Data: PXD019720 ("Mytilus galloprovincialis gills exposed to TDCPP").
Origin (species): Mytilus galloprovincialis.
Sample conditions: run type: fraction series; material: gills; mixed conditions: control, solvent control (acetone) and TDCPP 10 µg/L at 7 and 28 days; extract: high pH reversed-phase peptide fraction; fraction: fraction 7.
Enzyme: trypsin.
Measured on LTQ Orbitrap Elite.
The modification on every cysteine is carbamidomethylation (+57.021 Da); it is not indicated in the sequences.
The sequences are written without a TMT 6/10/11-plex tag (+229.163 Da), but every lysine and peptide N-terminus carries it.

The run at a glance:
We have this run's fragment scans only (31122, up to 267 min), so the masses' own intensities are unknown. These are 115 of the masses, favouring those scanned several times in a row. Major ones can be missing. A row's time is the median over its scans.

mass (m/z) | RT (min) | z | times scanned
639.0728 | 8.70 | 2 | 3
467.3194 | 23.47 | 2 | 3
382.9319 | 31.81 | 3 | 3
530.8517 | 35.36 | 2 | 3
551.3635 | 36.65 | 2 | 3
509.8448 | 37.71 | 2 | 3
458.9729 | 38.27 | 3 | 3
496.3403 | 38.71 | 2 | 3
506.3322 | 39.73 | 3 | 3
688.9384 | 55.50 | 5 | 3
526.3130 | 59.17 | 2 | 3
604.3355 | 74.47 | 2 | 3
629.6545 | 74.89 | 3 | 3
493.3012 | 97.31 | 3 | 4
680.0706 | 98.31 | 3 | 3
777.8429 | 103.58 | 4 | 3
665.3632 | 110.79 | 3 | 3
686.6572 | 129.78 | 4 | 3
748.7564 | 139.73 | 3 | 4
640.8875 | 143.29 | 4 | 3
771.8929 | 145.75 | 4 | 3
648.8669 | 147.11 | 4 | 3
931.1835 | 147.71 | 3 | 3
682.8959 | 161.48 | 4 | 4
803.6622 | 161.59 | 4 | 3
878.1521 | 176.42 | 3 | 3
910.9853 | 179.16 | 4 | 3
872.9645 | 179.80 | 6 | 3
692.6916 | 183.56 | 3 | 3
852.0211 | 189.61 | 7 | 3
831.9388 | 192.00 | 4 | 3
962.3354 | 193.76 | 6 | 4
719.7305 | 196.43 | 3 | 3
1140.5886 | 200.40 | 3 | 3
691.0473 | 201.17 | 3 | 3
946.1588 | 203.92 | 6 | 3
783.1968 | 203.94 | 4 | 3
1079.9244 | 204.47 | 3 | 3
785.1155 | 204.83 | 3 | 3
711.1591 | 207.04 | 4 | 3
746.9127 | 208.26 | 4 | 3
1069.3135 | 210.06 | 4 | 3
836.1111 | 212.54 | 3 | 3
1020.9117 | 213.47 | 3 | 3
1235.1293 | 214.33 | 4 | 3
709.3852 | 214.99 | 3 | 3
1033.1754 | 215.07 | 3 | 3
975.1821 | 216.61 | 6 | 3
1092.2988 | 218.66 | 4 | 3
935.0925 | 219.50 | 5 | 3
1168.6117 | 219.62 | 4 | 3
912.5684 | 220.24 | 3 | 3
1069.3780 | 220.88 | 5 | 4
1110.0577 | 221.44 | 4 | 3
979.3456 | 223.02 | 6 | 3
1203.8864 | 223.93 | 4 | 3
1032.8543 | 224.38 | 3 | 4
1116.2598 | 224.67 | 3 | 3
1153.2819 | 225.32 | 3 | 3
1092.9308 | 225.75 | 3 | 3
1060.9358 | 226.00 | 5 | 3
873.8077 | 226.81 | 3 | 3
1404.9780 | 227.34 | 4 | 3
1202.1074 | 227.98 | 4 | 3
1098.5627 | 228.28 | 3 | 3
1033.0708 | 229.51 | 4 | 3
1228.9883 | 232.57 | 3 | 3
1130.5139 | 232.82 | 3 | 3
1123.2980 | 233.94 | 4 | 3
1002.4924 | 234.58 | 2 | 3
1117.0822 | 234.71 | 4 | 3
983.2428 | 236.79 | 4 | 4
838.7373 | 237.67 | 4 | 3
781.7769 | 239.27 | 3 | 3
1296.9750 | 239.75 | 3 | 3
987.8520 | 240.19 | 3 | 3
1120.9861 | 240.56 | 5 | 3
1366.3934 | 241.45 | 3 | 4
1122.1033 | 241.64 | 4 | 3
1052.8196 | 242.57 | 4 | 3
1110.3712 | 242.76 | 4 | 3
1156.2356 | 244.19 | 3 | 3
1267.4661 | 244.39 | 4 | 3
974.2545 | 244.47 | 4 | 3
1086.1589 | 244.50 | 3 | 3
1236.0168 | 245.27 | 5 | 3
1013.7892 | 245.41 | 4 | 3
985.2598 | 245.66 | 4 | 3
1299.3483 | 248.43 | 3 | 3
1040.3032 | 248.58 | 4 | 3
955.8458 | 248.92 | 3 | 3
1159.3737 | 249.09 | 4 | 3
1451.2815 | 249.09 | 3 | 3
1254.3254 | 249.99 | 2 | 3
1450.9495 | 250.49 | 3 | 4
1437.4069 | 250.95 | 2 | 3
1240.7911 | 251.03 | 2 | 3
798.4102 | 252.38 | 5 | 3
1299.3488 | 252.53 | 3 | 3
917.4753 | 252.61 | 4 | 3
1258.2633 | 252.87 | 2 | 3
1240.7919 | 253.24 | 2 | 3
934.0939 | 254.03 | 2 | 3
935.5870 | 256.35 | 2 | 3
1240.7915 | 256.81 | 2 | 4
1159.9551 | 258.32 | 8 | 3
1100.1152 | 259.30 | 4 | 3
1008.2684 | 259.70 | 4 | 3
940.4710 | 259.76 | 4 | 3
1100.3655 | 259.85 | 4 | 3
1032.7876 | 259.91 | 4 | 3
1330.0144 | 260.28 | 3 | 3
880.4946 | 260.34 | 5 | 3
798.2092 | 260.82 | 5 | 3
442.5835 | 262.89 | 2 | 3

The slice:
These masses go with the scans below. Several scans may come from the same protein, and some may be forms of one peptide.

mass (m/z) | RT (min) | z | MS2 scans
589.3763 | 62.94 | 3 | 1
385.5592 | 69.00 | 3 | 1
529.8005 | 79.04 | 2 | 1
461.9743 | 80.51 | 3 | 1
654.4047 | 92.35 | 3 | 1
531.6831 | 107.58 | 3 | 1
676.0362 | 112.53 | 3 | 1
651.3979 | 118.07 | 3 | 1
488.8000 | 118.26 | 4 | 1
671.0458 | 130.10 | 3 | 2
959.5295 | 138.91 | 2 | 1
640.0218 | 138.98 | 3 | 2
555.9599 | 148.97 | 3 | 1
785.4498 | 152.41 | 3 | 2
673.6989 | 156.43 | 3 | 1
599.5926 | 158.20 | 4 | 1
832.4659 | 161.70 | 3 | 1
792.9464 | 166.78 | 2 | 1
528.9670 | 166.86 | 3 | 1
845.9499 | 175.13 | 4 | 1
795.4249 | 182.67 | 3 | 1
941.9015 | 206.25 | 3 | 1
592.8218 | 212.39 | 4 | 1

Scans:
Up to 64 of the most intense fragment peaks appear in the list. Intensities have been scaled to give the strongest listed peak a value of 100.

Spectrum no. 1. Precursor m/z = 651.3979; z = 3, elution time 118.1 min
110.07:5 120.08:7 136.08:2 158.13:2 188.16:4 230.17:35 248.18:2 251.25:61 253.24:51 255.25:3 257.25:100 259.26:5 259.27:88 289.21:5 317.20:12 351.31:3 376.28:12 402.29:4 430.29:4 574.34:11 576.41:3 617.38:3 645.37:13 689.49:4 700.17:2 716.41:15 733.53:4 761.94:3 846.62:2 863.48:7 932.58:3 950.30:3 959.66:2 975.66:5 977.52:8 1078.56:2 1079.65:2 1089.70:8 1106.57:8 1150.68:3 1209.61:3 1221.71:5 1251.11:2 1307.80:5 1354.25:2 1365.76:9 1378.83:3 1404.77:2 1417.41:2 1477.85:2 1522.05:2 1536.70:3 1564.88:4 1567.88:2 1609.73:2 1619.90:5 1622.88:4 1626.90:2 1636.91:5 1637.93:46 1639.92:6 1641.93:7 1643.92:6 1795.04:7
Interpretation: SIGSAAFNELKK
Estimated probability: 99%
Next best: none
From: VWFA domain-containing protein (MGAL_10B003084, A0A8B6ELM7)
Annotated peaks:
- 376.28: y(1) +K
- 733.53: y(2) +K
- 846.62: y(3) +L
- 975.66: y(4) +E
- 1089.70: y(5) +N
- 1307.80: y(7) +AF
- 1378.83: y(8) +A
- 761.94: y(10)++ +GS
- 317.20: b(1) +S
- 430.29: b(2) +I
- 574.34: b(4) +GS
- 645.37: b(5) +A
- 716.41: b(6) +A
- 863.48: b(7) +F
- 977.52: b(8) +N
- 1106.57: b(9) +E
- 289.21: a(1)
- 402.29: a(2)
- 617.38: a(5)
- 120.08: immonium F
- 230.17: intact tag

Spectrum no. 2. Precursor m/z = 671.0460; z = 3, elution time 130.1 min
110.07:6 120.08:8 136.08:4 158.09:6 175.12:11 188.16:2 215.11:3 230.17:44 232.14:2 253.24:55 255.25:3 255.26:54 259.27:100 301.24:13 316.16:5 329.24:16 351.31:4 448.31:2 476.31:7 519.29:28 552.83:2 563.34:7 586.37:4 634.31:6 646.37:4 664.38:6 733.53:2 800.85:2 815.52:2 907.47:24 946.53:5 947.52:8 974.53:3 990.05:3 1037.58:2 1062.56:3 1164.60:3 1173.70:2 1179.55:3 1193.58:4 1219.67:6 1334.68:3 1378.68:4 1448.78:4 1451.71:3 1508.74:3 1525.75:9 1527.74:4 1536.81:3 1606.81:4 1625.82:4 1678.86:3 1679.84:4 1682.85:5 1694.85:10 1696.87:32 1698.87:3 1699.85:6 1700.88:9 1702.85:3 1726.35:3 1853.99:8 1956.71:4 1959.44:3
Interpretation: VFSTQDLKDSVTGR
Estimated probability: 99%
Next best: none
From: L-xylulose reductase (MGAL_10B008773, A0A8B6BZB0)
Annotated peaks:
- 175.12: y(1) +R
- 232.14: y(2) +G
- 519.29: y(5) +SVT
- 634.31: y(6) +D
- 552.83: y(8)++ +LK
- 1219.67: y(9) +D
- 1448.78: y(11) +TQ
- 329.24: b(1) +V
- 476.31: b(2) +F
- 563.34: b(3) +S
- 664.38: b(4) +T
- 907.47: b(6) +QD
- 158.09: y(1)-NH3
- 215.11: y(2)-NH3
- 316.16: y(3)-NH3
- 974.53: y(7)-NH3
- 646.37: b(4)-H2O
- 301.24: a(1)
- 448.31: a(2)
- 586.37: internal-DLK
- 120.08: immonium F
- 230.17: intact tag

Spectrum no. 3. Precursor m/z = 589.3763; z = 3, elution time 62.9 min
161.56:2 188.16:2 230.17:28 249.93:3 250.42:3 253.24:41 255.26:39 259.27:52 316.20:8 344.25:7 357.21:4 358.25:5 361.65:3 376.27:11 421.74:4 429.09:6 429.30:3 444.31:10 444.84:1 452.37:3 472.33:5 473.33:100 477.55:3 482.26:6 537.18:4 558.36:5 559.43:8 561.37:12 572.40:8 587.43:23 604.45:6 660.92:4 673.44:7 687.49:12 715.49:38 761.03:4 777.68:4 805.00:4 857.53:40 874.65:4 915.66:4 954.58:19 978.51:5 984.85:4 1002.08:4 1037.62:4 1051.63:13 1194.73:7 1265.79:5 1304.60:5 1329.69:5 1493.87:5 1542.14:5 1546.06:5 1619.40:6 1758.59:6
Interpretation: KQPPPSTVPK
Estimated probability: 99%
Next best: none
From: Ubiquitin-like domain-containing protein (MGAL_10B019503, A0A8B6FCP3)
Annotated peaks:
- 376.27: y(1) +K
- 473.33: y(2) +P
- 572.40: y(3) +V
- 673.44: y(4) +T
- 857.53: y(6) +PS
- 954.58: y(7) +P
- 1051.63: y(8) +P
- 587.43: b(1) +K
- 715.49: b(2) +Q
- 358.25: b(2)++
- 1194.73: b(7)
- 559.43: a(1)
- 687.49: a(2)
- 482.26: internal-PPSTV
- 230.17: intact tag

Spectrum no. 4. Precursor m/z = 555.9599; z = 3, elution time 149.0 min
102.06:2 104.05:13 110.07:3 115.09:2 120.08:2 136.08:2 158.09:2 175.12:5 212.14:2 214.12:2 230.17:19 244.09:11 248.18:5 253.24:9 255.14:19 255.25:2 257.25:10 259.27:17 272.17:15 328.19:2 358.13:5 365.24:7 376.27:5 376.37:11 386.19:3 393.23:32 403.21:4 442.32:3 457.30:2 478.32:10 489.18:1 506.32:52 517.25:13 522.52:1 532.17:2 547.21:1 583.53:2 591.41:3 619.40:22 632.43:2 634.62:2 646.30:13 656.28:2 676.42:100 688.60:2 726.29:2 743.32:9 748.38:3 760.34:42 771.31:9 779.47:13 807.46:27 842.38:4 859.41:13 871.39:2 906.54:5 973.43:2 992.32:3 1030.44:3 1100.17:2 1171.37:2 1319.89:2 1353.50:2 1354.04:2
Interpretation: YIIGMVNENMPR
Estimated probability: 99%
Next best: none
From: Acetyl-CoA hydrolase (MGAL_10B032800, A0A8B6EXG2)
Annotated peaks:
- 175.12: y(1) +R
- 272.17: y(2) +P
- 403.21: y(3) +M
- 517.25: y(4) +N
- 646.30: y(5) +E
- 760.34: y(6) +N
- 859.41: y(7) +V
- 393.23: b(1) +Y
- 506.32: b(2) +I
- 619.40: b(3) +I
- 676.42: b(4) +G
- 807.46: b(5) +M
- 906.54: b(6) +V
- 158.09: y(1)-NH3
- 255.14: y(2)-NH3
- 386.19: y(3)-NH3
- 743.32: y(6)-NH3
- 842.38: y(7)-NH3
- 1030.44: y(9)-NH3
- 365.24: a(1)
- 478.32: a(2)
- 591.41: a(3)
- 779.47: a(5)
- 214.12: internal-VN
- 244.09: internal-NE
- 358.13: internal-NEN
- 489.18: internal-NENM
- 102.06: immonium E
- 104.05: immonium M
- 136.08: immonium Y
- 230.17: intact tag

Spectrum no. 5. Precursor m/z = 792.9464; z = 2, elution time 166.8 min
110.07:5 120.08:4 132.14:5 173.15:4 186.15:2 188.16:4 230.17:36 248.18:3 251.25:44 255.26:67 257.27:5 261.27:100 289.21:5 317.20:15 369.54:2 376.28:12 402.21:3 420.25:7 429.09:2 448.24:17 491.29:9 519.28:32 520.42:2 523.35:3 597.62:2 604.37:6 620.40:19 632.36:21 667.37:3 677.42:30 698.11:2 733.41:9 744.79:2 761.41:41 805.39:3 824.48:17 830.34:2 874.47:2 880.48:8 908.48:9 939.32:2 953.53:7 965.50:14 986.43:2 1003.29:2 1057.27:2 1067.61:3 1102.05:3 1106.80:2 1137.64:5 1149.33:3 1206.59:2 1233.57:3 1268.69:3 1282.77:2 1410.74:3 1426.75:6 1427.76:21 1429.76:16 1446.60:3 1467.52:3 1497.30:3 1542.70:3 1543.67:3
Interpretation: SMALEFGPFK
Estimated probability: 99%
Next best: none
From: L-xylulose reductase (MGAL_10B008773, A0A8B6BZB0)
Annotated peaks:
- 376.28: y(1) +K
- 523.35: y(2) +F
- 620.40: y(3) +P
- 677.42: y(4) +G
- 824.48: y(5) +F
- 953.53: y(6) +E
- 1137.64: y(8) +AL
- 1268.69: y(9) +M
- 317.20: b(1) +S
- 448.24: b(2) +M
- 519.28: b(3) +A
- 632.36: b(4) +L
- 761.41: b(5) +E
- 908.48: b(6) +F
- 965.50: b(7) +G
- 289.21: a(1)
- 420.25: a(2)
- 491.29: a(3)
- 604.37: a(4)
- 733.41: a(5)
- 880.48: a(6)
- 120.08: immonium F
- 230.17: intact tag

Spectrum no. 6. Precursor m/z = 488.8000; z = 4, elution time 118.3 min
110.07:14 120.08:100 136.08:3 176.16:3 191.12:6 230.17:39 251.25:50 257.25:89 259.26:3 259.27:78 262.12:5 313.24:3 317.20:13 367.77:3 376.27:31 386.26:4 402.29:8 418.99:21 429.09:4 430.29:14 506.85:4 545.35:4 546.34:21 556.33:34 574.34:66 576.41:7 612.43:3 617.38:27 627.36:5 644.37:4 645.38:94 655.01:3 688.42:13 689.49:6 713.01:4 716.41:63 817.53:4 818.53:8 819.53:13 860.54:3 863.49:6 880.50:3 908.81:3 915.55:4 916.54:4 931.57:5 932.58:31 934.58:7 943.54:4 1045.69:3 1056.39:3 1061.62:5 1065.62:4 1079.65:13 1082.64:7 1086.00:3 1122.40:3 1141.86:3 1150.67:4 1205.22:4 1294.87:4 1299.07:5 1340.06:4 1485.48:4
The same neutral mass as scan 1, at another charge and at about the same time. Recurring here: scan 1's b(1), b(2), b(4), b(5), b(6), b(7) and y(1).
Interpretation: SIGSAAFNELKK
Estimated probability: 99%
Next best: none
From: VWFA domain-containing protein (MGAL_10B003084, A0A8B6ELM7)
Annotated peaks:
- 376.27: y(1) +K
- 545.35: y(5)++
- 317.20: b(1) +S
- 430.29: b(2) +I
- 574.34: b(4) +GS
- 645.38: b(5) +A
- 716.41: b(6) +A
- 863.49: b(7) +F
- 556.33: b(4)-H2O
- 627.36: b(5)-H2O
- 402.29: a(2)
- 546.34: a(4)
- 617.38: a(5)
- 688.42: a(6)
- 262.12: internal-FN
- 120.08: immonium F
- 230.17: intact tag

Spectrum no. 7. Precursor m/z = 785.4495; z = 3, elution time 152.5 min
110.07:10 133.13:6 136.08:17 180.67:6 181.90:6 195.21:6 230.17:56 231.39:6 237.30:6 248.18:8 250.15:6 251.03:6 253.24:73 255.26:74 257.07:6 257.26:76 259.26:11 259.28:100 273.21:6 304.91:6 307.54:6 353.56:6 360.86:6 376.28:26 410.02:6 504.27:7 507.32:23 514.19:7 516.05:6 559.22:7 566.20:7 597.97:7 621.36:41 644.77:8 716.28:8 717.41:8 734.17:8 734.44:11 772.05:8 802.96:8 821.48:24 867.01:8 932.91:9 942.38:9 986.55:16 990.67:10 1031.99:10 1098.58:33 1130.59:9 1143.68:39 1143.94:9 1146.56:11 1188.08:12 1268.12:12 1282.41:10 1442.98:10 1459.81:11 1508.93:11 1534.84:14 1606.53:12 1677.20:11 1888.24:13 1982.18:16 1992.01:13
Interpretation: AKELQDIYNSINMK
Estimated probability: 99%
Next best: none
From: Ubiquitin-like domain-containing protein (MGAL_10B019503, A0A8B6FCP3)
Annotated peaks:
- 376.28: y(1) +K
- 507.32: y(2) +M
- 621.36: y(3) +N
- 734.44: y(4) +I
- 821.48: y(5) +S
- 1098.58: y(7) +YN
- 1143.68: b(6)
- 717.41: y(4)-NH3
- 273.21: a(1)
- 136.08: immonium Y
- 230.17: intact tag

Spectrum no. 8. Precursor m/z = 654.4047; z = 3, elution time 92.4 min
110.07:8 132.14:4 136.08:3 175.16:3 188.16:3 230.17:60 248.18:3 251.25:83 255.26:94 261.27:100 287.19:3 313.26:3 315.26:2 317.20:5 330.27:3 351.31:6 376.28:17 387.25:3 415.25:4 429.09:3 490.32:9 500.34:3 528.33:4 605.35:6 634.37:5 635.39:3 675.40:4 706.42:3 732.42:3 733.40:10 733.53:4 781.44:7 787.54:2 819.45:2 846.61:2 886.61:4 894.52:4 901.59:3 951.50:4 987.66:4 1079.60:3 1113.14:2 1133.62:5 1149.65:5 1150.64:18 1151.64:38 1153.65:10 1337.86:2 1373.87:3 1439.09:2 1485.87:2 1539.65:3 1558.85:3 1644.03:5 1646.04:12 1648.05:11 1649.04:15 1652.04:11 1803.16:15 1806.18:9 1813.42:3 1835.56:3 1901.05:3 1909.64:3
Interpretation: SKLVTQIQDNK
Estimated probability: 90%
Next best: none
From: Mitochondrial import receptor subunit TOM40 (MGAL_10B074369, A0A8B6EVJ7)
Annotated peaks:
- 376.28: y(1) +K
- 490.32: y(2) +N
- 605.35: y(3) +D
- 733.40: y(4) +Q
- 317.20: b(1) +S
- 787.54: b(3) +KL
- 886.61: b(4) +V
- 987.66: b(5) +T
- 230.17: intact tag

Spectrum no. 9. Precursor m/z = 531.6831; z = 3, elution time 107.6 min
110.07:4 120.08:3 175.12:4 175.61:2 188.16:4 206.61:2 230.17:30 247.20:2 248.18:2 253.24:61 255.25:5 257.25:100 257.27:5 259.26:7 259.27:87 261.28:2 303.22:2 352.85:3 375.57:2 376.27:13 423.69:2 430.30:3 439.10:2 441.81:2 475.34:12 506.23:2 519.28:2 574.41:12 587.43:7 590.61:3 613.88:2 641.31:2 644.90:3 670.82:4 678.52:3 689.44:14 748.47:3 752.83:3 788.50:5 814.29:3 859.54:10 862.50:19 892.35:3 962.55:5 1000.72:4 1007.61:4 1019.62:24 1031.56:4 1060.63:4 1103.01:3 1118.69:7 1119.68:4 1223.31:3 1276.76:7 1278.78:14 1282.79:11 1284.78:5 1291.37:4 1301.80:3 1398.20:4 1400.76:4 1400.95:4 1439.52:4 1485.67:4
Interpretation: KFAVDVVK
Estimated probability: 99%
Next best: none
From: VWFA domain-containing protein (MGAL_10B003084, A0A8B6ELM7)
Annotated peaks:
- 376.27: y(1) +K
- 475.34: y(2) +V
- 574.41: y(3) +V
- 689.44: y(4) +D
- 788.50: y(5) +V
- 859.54: y(6) +A
- 587.43: b(1) +K
- 1019.62: b(5)
- 1118.69: b(6) +V
- 120.08: immonium F
- 230.17: intact tag

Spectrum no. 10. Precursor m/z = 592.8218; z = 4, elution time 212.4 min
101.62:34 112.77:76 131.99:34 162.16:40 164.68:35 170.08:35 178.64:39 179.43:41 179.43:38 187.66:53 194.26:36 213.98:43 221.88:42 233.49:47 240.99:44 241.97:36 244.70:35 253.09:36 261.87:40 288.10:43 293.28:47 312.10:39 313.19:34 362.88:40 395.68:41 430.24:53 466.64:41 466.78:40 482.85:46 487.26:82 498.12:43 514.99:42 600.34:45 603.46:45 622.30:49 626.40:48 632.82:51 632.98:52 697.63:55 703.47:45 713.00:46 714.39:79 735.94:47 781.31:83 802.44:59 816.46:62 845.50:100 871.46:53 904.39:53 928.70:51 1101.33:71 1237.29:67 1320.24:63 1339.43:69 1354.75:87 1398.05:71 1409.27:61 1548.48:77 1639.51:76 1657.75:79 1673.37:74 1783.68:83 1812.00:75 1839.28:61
Interpretation: QINFIHDVVDMLNIGPGTR
Estimated probability: 90%
Next best: none
From: VWFA domain-containing protein (MGAL_10B003084, A0A8B6ELM7)
Annotated peaks:
- 430.24: y(4)
- 487.26: y(5) +G
- 600.34: y(6) +I
- 714.39: y(7) +N
- 845.50: b(5)

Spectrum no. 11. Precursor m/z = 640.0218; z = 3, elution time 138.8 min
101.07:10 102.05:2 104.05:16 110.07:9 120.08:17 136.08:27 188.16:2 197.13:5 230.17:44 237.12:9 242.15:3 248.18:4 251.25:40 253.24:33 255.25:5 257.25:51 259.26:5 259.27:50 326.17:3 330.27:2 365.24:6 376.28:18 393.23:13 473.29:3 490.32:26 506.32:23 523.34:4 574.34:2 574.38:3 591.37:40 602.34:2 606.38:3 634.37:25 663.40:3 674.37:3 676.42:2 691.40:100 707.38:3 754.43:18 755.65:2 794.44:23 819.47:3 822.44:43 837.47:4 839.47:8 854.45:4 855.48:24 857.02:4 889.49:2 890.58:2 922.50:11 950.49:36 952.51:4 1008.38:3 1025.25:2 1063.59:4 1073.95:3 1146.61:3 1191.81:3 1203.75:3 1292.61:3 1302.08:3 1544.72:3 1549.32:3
Interpretation: YLQGMQLTYTNK
Estimated probability: 99%
Next best: none
From: VWFA domain-containing protein (MGAL_10B003084, A0A8B6ELM7)
Annotated peaks:
- 376.28: y(1) +K
- 490.32: y(2) +N
- 591.37: y(3) +T
- 754.43: y(4) +Y
- 855.48: y(5) +T
- 393.23: b(1) +Y
- 506.32: b(2) +L
- 634.37: b(3) +Q
- 691.40: b(4) +G
- 822.44: b(5) +M
- 950.49: b(6) +Q
- 1063.59: b(7) +L
- 473.29: y(2)-NH3
- 574.34: y(3)-NH3
- 837.47: y(5)-H2O
- 674.37: b(4)-NH3
- 1146.61: b(8)-H2O
- 365.24: a(1)
- 606.38: a(3)
- 663.40: a(4)
- 794.44: a(5)
- 922.50: a(6)
- 242.15: internal-LQ
- 101.07: immonium Q
- 104.05: immonium M
- 136.08: immonium Y
- 230.17: intact tag

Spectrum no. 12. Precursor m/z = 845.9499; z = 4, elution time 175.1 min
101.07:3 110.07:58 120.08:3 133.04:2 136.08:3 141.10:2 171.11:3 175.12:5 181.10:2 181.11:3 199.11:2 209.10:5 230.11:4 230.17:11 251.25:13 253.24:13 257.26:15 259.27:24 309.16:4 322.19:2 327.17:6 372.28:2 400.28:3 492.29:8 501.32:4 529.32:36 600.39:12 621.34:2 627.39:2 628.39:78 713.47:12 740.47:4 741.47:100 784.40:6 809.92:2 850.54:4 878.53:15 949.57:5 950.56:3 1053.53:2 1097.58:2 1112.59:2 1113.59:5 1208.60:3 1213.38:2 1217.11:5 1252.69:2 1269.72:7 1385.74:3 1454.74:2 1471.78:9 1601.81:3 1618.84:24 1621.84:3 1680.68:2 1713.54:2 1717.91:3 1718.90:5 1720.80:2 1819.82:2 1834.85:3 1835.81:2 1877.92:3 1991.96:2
Interpretation: GIEVIHAPTQLDCVFSDQKYEGIFR
Estimated probability: 99%
Next best: none
From: Acetyl-CoA hydrolase (MGAL_10B032800, A0A8B6EXG2)
Annotated peaks:
- 175.12: y(1) +R
- 322.19: y(2) +F
- 492.29: y(4) +GI
- 621.34: y(5) +E
- 784.40: y(6) +Y
- 1269.72: y(8) +QK
- 1471.78: y(10) +SD
- 1618.84: y(11) +F
- 809.92: y(11)++
- 1717.91: y(12) +V
- 1053.53: y(15)++ +LDC
- 400.28: b(2) +GI
- 529.32: b(3) +E
- 628.39: b(4) +V
- 741.47: b(5) +I
- 878.53: b(6) +H
- 949.57: b(7) +A
- 1252.69: y(8)-NH3
- 1454.74: y(10)-NH3
- 1601.81: y(11)-NH3
- 372.28: a(2)
- 501.32: a(3)
- 600.39: a(4)
- 713.47: a(5)
- 850.54: a(6)
- 171.11: internal-GI
- 181.10: internal-PT-H2O
- 181.11: internal-HA-CO
- 199.11: internal-PT
- 209.10: internal-HA
- 230.11: internal-TQ
- 309.16: internal-PTQ-H2O
- 327.17: internal-PTQ
- 101.07: immonium Q
- 110.07: immonium H
- 120.08: immonium F
- 133.04: immonium C(cam)
- 136.08: immonium Y
- 230.17: intact tag
- 1718.90: y(12) isotope

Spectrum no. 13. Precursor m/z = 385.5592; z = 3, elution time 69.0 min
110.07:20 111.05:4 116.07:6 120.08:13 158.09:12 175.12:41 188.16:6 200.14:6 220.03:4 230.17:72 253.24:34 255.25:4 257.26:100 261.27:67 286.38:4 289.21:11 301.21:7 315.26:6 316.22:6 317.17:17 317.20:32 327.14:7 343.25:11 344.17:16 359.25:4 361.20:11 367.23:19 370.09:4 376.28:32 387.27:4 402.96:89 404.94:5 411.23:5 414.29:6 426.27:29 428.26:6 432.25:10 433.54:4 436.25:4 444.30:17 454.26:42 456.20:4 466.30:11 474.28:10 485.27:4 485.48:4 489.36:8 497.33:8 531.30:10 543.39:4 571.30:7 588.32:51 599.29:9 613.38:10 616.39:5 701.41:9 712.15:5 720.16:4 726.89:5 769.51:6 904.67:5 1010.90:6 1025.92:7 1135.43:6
Interpretation: SHLLHYR
Estimated probability: 50%
Next best: none
From: Furin (MGAL_10B008195, A0A8B6G9K4), if the peptide is right
Annotated peaks:
- 175.12: y(1) +R
- 588.32: y(4) +LHY
- 701.41: y(5) +L
- 317.20: b(1) +S
- 454.26: b(2) +H
- 158.09: y(1)-NH3
- 571.30: y(4)-NH3
- 436.25: b(2)-H2O
- 289.21: a(1)
- 426.27: a(2)
- 110.07: immonium H
- 230.17: intact tag

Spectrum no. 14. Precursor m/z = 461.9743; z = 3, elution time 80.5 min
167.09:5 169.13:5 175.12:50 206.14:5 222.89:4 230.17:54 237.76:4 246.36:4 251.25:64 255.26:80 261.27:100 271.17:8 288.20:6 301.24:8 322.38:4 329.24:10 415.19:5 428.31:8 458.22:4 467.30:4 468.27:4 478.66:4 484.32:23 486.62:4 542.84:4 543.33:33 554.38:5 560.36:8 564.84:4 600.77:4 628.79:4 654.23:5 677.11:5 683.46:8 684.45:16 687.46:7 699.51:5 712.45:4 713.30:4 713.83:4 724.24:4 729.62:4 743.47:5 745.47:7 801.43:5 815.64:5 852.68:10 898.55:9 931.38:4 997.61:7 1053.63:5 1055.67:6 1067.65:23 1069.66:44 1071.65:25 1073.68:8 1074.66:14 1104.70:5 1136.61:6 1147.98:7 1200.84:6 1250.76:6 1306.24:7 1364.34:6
Interpretation: VVDKPVIR
Estimated probability: 99%
Next best: none
From: Uncharacterized protein (MGAL_10B019303, A0A8B6C9C6)
Annotated peaks:
- 175.12: y(1) +R
- 288.20: y(2) +I
- 484.32: y(4) +PV
- 1055.67: y(7) +VDK
- 329.24: b(1) +V
- 428.31: b(2) +V
- 543.33: b(3) +D
- 271.17: y(2)-NH3
- 467.30: y(4)-NH3
- 301.24: a(1)
- 230.17: intact tag

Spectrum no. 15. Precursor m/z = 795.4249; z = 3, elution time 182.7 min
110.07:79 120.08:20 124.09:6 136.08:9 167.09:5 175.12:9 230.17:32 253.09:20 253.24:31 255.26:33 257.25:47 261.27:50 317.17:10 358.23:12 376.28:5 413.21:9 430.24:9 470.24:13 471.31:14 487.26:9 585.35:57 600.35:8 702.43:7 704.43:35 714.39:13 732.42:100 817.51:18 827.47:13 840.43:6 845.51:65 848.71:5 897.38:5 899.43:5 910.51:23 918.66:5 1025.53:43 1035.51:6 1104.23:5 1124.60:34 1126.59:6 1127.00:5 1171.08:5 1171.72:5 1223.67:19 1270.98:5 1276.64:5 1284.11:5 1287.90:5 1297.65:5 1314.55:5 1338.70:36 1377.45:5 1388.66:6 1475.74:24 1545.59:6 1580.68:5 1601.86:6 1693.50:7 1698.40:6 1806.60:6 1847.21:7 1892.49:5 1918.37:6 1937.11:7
Against scan 10, this peptide measures about 15.99 Da heavier. The peaks in common include scan 10's b(5), y(4), y(5), y(6) and y(7).
Interpretation: QINFIHDVVDM[Oxidation]LNIGPGTR
Estimated probability: 99%
Next best: none
From: VWFA domain-containing protein (MGAL_10B003084, A0A8B6ELM7)
Annotated peaks:
- 175.12: y(1) +R
- 430.24: y(4) +PGT
- 487.26: y(5) +G
- 600.35: y(6) +I
- 714.39: y(7) +N
- 827.47: y(8) +L
- 358.23: b(1) +Q
- 471.31: b(2) +I
- 585.35: b(3) +N
- 732.42: b(4) +F
- 845.51: b(5) +I
- 413.21: y(4)-NH3
- 470.24: y(5)-NH3
- 910.51: y(9)-CH4SO
- 1025.53: y(10)-CH4SO
- 1124.60: y(11)-CH4SO
- 1223.67: y(12)-CH4SO
- 1338.70: y(13)-CH4SO
- 704.43: a(4)
- 817.51: a(5)
- 110.07: immonium H
- 120.08: immonium F
- 230.17: intact tag

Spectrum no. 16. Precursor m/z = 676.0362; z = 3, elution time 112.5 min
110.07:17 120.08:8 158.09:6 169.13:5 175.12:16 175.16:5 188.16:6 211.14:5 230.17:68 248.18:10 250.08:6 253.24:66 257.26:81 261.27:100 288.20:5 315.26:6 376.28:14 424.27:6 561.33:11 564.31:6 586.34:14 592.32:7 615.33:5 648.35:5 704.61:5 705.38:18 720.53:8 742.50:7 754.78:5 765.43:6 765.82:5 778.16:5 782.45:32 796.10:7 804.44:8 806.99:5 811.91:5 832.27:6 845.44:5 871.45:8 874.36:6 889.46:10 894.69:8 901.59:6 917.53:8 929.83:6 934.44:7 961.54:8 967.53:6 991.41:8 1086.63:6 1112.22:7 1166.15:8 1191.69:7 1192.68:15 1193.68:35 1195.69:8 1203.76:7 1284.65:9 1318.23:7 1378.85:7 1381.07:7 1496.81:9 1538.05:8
Interpretation: SMISGPSVAGQPVPVQSR
Estimated probability: 90%
Next best: none
From: Ubiquitin-like domain-containing protein (MGAL_10B019503, A0A8B6FCP3)
Annotated peaks:
- 175.12: y(1) +R
- 586.34: y(5)
- 782.45: y(7) +PV
- 967.53: y(9) +GQ
- 561.33: b(3) +SMI
- 648.35: b(4) +S
- 705.38: b(5) +G
- 889.46: b(7) +PS
- 158.09: y(1)-NH3
- 765.43: y(7)-NH3
- 871.45: b(7)-H2O
- 230.17: intact tag

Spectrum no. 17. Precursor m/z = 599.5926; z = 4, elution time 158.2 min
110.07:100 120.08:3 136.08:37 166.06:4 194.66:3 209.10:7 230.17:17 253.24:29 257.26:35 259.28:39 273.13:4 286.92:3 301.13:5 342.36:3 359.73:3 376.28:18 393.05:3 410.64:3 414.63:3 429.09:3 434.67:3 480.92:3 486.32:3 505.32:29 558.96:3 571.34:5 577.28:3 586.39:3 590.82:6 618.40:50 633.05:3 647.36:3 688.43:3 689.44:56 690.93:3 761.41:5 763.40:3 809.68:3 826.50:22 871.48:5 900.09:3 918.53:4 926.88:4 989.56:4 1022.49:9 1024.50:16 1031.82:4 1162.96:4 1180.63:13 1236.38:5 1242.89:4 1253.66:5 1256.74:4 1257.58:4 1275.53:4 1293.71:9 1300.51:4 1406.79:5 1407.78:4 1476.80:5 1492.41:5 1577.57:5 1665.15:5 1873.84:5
Interpretation: SKEDFDLLYHALEK
Estimated probability: 99%
Next best: none
From: Ubiquitin-like domain-containing protein (MGAL_10B019503, A0A8B6FCP3)
Annotated peaks:
- 376.28: y(1) +K
- 505.32: y(2) +E
- 618.40: y(3) +L
- 689.44: y(4) +A
- 826.50: y(5) +H
- 989.56: y(6) +Y
- 918.53: b(4)
- 1180.63: b(6) +FD
- 590.82: b(6)++
- 1293.71: b(7) +L
- 647.36: b(7)++
- 1406.79: b(8) +L
- 209.10: internal-HA
- 273.13: internal-YH-CO
- 301.13: internal-YH
- 110.07: immonium H
- 120.08: immonium F
- 136.08: immonium Y
- 230.17: intact tag

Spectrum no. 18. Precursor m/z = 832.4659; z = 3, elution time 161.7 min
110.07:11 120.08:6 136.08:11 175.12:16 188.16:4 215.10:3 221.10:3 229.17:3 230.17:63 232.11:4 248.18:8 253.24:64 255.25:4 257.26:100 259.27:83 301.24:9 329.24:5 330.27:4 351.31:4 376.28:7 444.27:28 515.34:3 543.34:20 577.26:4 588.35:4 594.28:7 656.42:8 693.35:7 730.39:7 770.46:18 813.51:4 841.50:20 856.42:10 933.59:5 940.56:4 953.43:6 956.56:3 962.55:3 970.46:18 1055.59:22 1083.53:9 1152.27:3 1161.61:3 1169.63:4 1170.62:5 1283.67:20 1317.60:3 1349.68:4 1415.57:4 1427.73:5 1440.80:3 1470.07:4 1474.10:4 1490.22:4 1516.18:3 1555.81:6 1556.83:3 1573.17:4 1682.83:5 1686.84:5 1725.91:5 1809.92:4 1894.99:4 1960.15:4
Interpretation: VDVLNAVDKINYVSGSSTR
Estimated probability: 99%
Next best: none
From: VWFA domain-containing protein (MGAL_10B003084, A0A8B6ELM7)
Annotated peaks:
- 175.12: y(1) +R
- 594.28: y(6)
- 693.35: y(7) +V
- 856.42: y(8) +Y
- 970.46: y(9) +N
- 1083.53: y(10) +I
- 1440.80: y(11) +K
- 1555.81: y(12) +D
- 329.24: b(1) +V
- 444.27: b(2) +D
- 543.34: b(3) +V
- 656.42: b(4) +L
- 770.46: b(5) +N
- 841.50: b(6) +A
- 940.56: b(7) +V
- 1055.59: b(8) +D
- 577.26: y(6)-NH3
- 953.43: y(9)-NH3
- 301.24: a(1)
- 515.34: a(3)
- 136.08: immonium Y
- 230.17: intact tag

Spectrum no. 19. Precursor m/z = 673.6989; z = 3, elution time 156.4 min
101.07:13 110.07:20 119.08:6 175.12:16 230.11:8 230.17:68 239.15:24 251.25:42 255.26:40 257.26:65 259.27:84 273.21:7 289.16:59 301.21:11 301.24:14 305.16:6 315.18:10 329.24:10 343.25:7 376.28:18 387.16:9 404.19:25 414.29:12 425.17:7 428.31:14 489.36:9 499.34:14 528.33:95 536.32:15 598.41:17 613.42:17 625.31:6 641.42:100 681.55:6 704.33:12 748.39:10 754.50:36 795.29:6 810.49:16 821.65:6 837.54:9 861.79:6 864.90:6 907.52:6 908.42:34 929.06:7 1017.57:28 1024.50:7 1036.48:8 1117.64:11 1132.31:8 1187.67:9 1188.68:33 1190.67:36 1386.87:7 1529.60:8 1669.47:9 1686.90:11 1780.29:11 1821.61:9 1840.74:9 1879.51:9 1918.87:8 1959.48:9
Interpretation: ALNLLTQQGFSNVN[Deamidated]GGR
Estimated probability: 99%
Next best: none
From: VWFA domain-containing protein (MGAL_10B003084, A0A8B6ELM7)
Annotated peaks:
- 175.12: y(1) +R
- 289.16: y(3) +GG
- 404.19: y(4) +N[Deamidated]
- 704.33: y(7) +SNV
- 908.42: y(9) +GF
- 1036.48: y(10) +Q
- 301.21: b(1) +A
- 414.29: b(2) +L
- 528.33: b(3) +N
- 641.42: b(4) +L
- 754.50: b(5) +L
- 387.16: y(4)-NH3
- 837.54: b(6)-H2O
- 273.21: a(1)
- 613.42: a(4)
- 101.07: immonium Q
- 230.17: intact tag

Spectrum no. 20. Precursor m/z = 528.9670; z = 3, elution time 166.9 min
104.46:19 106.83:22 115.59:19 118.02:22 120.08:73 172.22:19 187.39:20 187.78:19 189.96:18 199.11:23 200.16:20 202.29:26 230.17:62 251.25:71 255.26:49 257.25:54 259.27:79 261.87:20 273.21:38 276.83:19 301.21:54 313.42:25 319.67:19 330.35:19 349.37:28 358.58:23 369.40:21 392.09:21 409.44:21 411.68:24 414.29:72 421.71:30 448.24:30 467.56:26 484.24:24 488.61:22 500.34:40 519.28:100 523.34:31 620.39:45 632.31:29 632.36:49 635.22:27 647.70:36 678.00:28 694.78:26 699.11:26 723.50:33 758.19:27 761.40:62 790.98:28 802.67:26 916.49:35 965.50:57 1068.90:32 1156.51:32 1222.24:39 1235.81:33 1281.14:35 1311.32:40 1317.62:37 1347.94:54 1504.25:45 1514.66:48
Same neutral mass as scan 5, in a different charge state and at about the same time. Recurring here: scan 5's b(2), b(3), b(4), b(5), b(7), y(2) and y(3).
Interpretation: SMALEFGPFK
Estimated probability: 99%
Next best: none
From: L-xylulose reductase (MGAL_10B008773, A0A8B6BZB0)
Annotated peaks:
- 523.34: y(2) +FK
- 620.39: y(3) +P
- 448.24: b(2) +SM
- 519.28: b(3) +A
- 632.36: b(4) +L
- 761.40: b(5) +E
- 965.50: b(7) +FG
- 120.08: immonium F
- 230.17: intact tag

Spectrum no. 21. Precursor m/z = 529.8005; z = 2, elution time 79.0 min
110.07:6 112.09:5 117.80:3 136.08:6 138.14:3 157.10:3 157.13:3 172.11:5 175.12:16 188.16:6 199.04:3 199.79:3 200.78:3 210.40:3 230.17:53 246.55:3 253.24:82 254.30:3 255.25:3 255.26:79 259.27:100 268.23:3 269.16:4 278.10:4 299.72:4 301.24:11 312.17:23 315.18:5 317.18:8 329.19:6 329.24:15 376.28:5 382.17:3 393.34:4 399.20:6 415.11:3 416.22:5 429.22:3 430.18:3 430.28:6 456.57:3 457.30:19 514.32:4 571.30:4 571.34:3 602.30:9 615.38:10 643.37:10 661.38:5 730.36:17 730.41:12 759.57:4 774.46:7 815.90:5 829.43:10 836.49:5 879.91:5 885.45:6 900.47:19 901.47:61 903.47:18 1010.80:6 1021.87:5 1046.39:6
Interpretation: VQWSPGR
Estimated probability: 98%
Next best: none
From: Cilia- and flagella-associated protein 44 (MGAL_10B009366, A0A8B6HGZ8)
Annotated peaks:
- 175.12: y(1) +R
- 329.19: y(3) +PG
- 416.22: y(4) +S
- 602.30: y(5) +W
- 730.36: y(6) +Q
- 329.24: b(1) +V
- 457.30: b(2) +Q
- 643.37: b(3) +W
- 730.41: b(4) +S
- 312.17: y(3)-NH3
- 399.20: y(4)-NH3
- 301.24: a(1)
- 615.38: a(3)
- 112.09: immonium R-NH3
- 230.17: intact tag

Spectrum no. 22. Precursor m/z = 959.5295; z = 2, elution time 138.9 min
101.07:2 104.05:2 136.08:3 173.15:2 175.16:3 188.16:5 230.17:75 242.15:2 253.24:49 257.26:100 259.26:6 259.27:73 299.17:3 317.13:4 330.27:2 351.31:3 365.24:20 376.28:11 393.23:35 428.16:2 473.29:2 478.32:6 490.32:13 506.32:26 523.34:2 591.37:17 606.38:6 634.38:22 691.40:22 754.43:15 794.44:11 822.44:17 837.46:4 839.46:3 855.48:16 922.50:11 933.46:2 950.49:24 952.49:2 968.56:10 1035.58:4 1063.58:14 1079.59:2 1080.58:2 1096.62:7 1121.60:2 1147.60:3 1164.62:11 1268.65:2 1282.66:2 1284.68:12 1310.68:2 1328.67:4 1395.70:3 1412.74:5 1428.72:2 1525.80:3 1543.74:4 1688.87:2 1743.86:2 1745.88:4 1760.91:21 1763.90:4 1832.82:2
Same neutral mass as scan 11, at another charge and at about the same time. Shared peaks include scan 11's b(5), b(6), b(7), y(1), y(2), y(3), y(4) and y(5).
Interpretation: YLQGMQLTYTNK
Estimated probability: 99%
Next best: none
From: VWFA domain-containing protein (MGAL_10B003084, A0A8B6ELM7)
Annotated peaks:
- 376.28: y(1) +K
- 490.32: y(2) +N
- 591.37: y(3) +T
- 754.43: y(4) +Y
- 855.48: y(5) +T
- 968.56: y(6) +L
- 1096.62: y(7) +Q
- 1284.68: y(9) +GM
- 1412.74: y(10) +Q
- 393.23: b(1) +Y
- 506.32: b(2) +L
- 634.38: b(3) +Q
- 691.40: b(4) +G
- 822.44: b(5) +M
- 950.49: b(6) +Q
- 1063.58: b(7) +L
- 1164.62: b(8) +T
- 473.29: y(2)-NH3
- 837.46: y(5)-H2O
- 1079.59: y(7)-NH3
- 933.46: b(6)-NH3
- 1147.60: b(8)-NH3
- 365.24: a(1)
- 478.32: a(2)
- 606.38: a(3)
- 794.44: a(5)
- 922.50: a(6)
- 1035.58: a(7)
- 242.15: internal-LQ
- 299.17: internal-LQG
- 317.13: internal-QGM
- 101.07: immonium Q
- 104.05: immonium M
- 136.08: immonium Y
- 230.17: intact tag

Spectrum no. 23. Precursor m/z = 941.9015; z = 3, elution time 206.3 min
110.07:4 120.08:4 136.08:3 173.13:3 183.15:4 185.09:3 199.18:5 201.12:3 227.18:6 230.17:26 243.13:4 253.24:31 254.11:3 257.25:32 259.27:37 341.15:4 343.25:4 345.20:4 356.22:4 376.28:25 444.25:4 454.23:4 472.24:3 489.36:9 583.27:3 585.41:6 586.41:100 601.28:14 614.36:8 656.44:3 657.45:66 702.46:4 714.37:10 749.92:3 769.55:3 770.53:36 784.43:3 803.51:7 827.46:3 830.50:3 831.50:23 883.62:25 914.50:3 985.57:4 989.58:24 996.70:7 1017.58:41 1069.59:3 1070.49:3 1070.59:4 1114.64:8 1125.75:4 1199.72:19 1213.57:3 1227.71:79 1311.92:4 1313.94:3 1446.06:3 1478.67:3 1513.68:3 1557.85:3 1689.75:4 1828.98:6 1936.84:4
Interpretation: DKEWPLPSSSLEIIIAPLK
Estimated probability: 99%
Next best: none
From: DUF1330 domain-containing protein (MGAL_10B028716, A0A8B6EC95)
Annotated peaks:
- 376.28: y(1) +K
- 489.36: y(2) +L
- 586.41: y(3) +P
- 657.45: y(4) +A
- 770.53: y(5) +I
- 883.62: y(6) +I
- 996.70: y(7) +I
- 1125.75: y(8) +E
- 345.20: b(1) +D
- 702.46: b(2) +K
- 831.50: b(3) +E
- 1017.58: b(4) +W
- 1114.64: b(5) +P
- 1227.71: b(6) +L
- 614.36: b(6)++
- 749.92: b(9)++ +PSS
- 914.50: b(12)++ +SLE
- 784.43: b(10)-H2O++
- 803.51: a(3)
- 989.58: a(4)
- 1199.72: a(6)
- 173.13: internal-SL-CO
- 185.09: internal-PS
- 199.18: internal-II-CO
- 201.12: internal-SL
- 227.18: internal-II
- 243.13: internal-LE
- 356.22: internal-LEI
- 472.24: internal-PSSSL
- 601.28: internal-PSSSLE
- 230.17: intact tag

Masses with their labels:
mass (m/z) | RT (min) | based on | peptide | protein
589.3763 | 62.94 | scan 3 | KQPPPSTVPK | Ubiquitin-like domain-containing protein (A0A8B6FCP3)
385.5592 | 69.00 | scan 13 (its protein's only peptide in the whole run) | SHLLHYR (only a guess) | Furin (A0A8B6G9K4), if the peptide is right (rests on one peptide)
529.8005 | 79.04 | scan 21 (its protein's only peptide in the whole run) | VQWSPGR | Cilia- and flagella-associated protein 44 (A0A8B6HGZ8) (rests on one peptide)
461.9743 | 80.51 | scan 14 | VVDKPVIR | Uncharacterized protein (A0A8B6C9C6)
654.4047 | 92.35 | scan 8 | SKLVTQIQDNK | Mitochondrial import receptor subunit TOM40 (A0A8B6EVJ7)
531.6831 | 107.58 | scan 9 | KFAVDVVK | VWFA domain-containing protein (A0A8B6ELM7)
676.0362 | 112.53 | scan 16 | SMISGPSVAGQPVPVQSR | Ubiquitin-like domain-containing protein (A0A8B6FCP3)
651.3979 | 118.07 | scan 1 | SIGSAAFNELKK | VWFA domain-containing protein (A0A8B6ELM7)
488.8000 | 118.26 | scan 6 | SIGSAAFNELKK | VWFA domain-containing protein (A0A8B6ELM7)
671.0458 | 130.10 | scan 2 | VFSTQDLKDSVTGR | L-xylulose reductase (A0A8B6BZB0)
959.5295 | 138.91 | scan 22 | YLQGMQLTYTNK | VWFA domain-containing protein (A0A8B6ELM7)
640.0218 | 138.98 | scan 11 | YLQGMQLTYTNK | VWFA domain-containing protein (A0A8B6ELM7)
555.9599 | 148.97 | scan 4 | YIIGMVNENMPR | Acetyl-CoA hydrolase (A0A8B6EXG2)
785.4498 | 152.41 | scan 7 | AKELQDIYNSINMK | Ubiquitin-like domain-containing protein (A0A8B6FCP3)
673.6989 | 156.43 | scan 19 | ALNLLTQQGFSNVN[Deamidated]GGR | VWFA domain-containing protein (A0A8B6ELM7)
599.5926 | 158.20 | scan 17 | SKEDFDLLYHALEK | Ubiquitin-like domain-containing protein (A0A8B6FCP3)
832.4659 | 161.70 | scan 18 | VDVLNAVDKINYVSGSSTR | VWFA domain-containing protein (A0A8B6ELM7)
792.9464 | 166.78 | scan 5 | SMALEFGPFK | L-xylulose reductase (A0A8B6BZB0)
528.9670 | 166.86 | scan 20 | SMALEFGPFK | L-xylulose reductase (A0A8B6BZB0)
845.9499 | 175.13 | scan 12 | GIEVIHAPTQLDCVFSDQKYEGIFR | Acetyl-CoA hydrolase (A0A8B6EXG2)
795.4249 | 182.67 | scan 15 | QINFIHDVVDM[Oxidation]LNIGPGTR | VWFA domain-containing protein (A0A8B6ELM7)
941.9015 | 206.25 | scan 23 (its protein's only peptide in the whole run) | DKEWPLPSSSLEIIIAPLK | DUF1330 domain-containing protein (A0A8B6EC95) (rests on one peptide)
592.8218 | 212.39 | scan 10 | QINFIHDVVDMLNIGPGTR | VWFA domain-containing protein (A0A8B6ELM7)

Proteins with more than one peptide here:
- Scans 1, 6, 9, 10, 11, 15, 18, 19 and 22: 6 peptides of VWFA domain-containing protein (MGAL_10B003084, A0A8B6ELM7). These scans cover residues 26-44, 70-88, 441-459 and 503-531 of its 599 residues.
- Scans 2, 5 and 20: 2 peptides of L-xylulose reductase (MGAL_10B008773, A0A8B6BZB0). These scans cover residues 140-149 and 168-181 of its 194 residues.
- Scans 3, 7, 16 and 17: 4 peptides of Ubiquitin-like domain-containing protein (MGAL_10B019503, A0A8B6FCP3). These scans cover residues 355-364, 480-493, 576-589 and 851-868 of its 869 residues.
- Scans 4 and 12: 2 peptides of Acetyl-CoA hydrolase (MGAL_10B032800, A0A8B6EXG2). These scans cover residues 850-874 and 949-960 of its 1239 residues.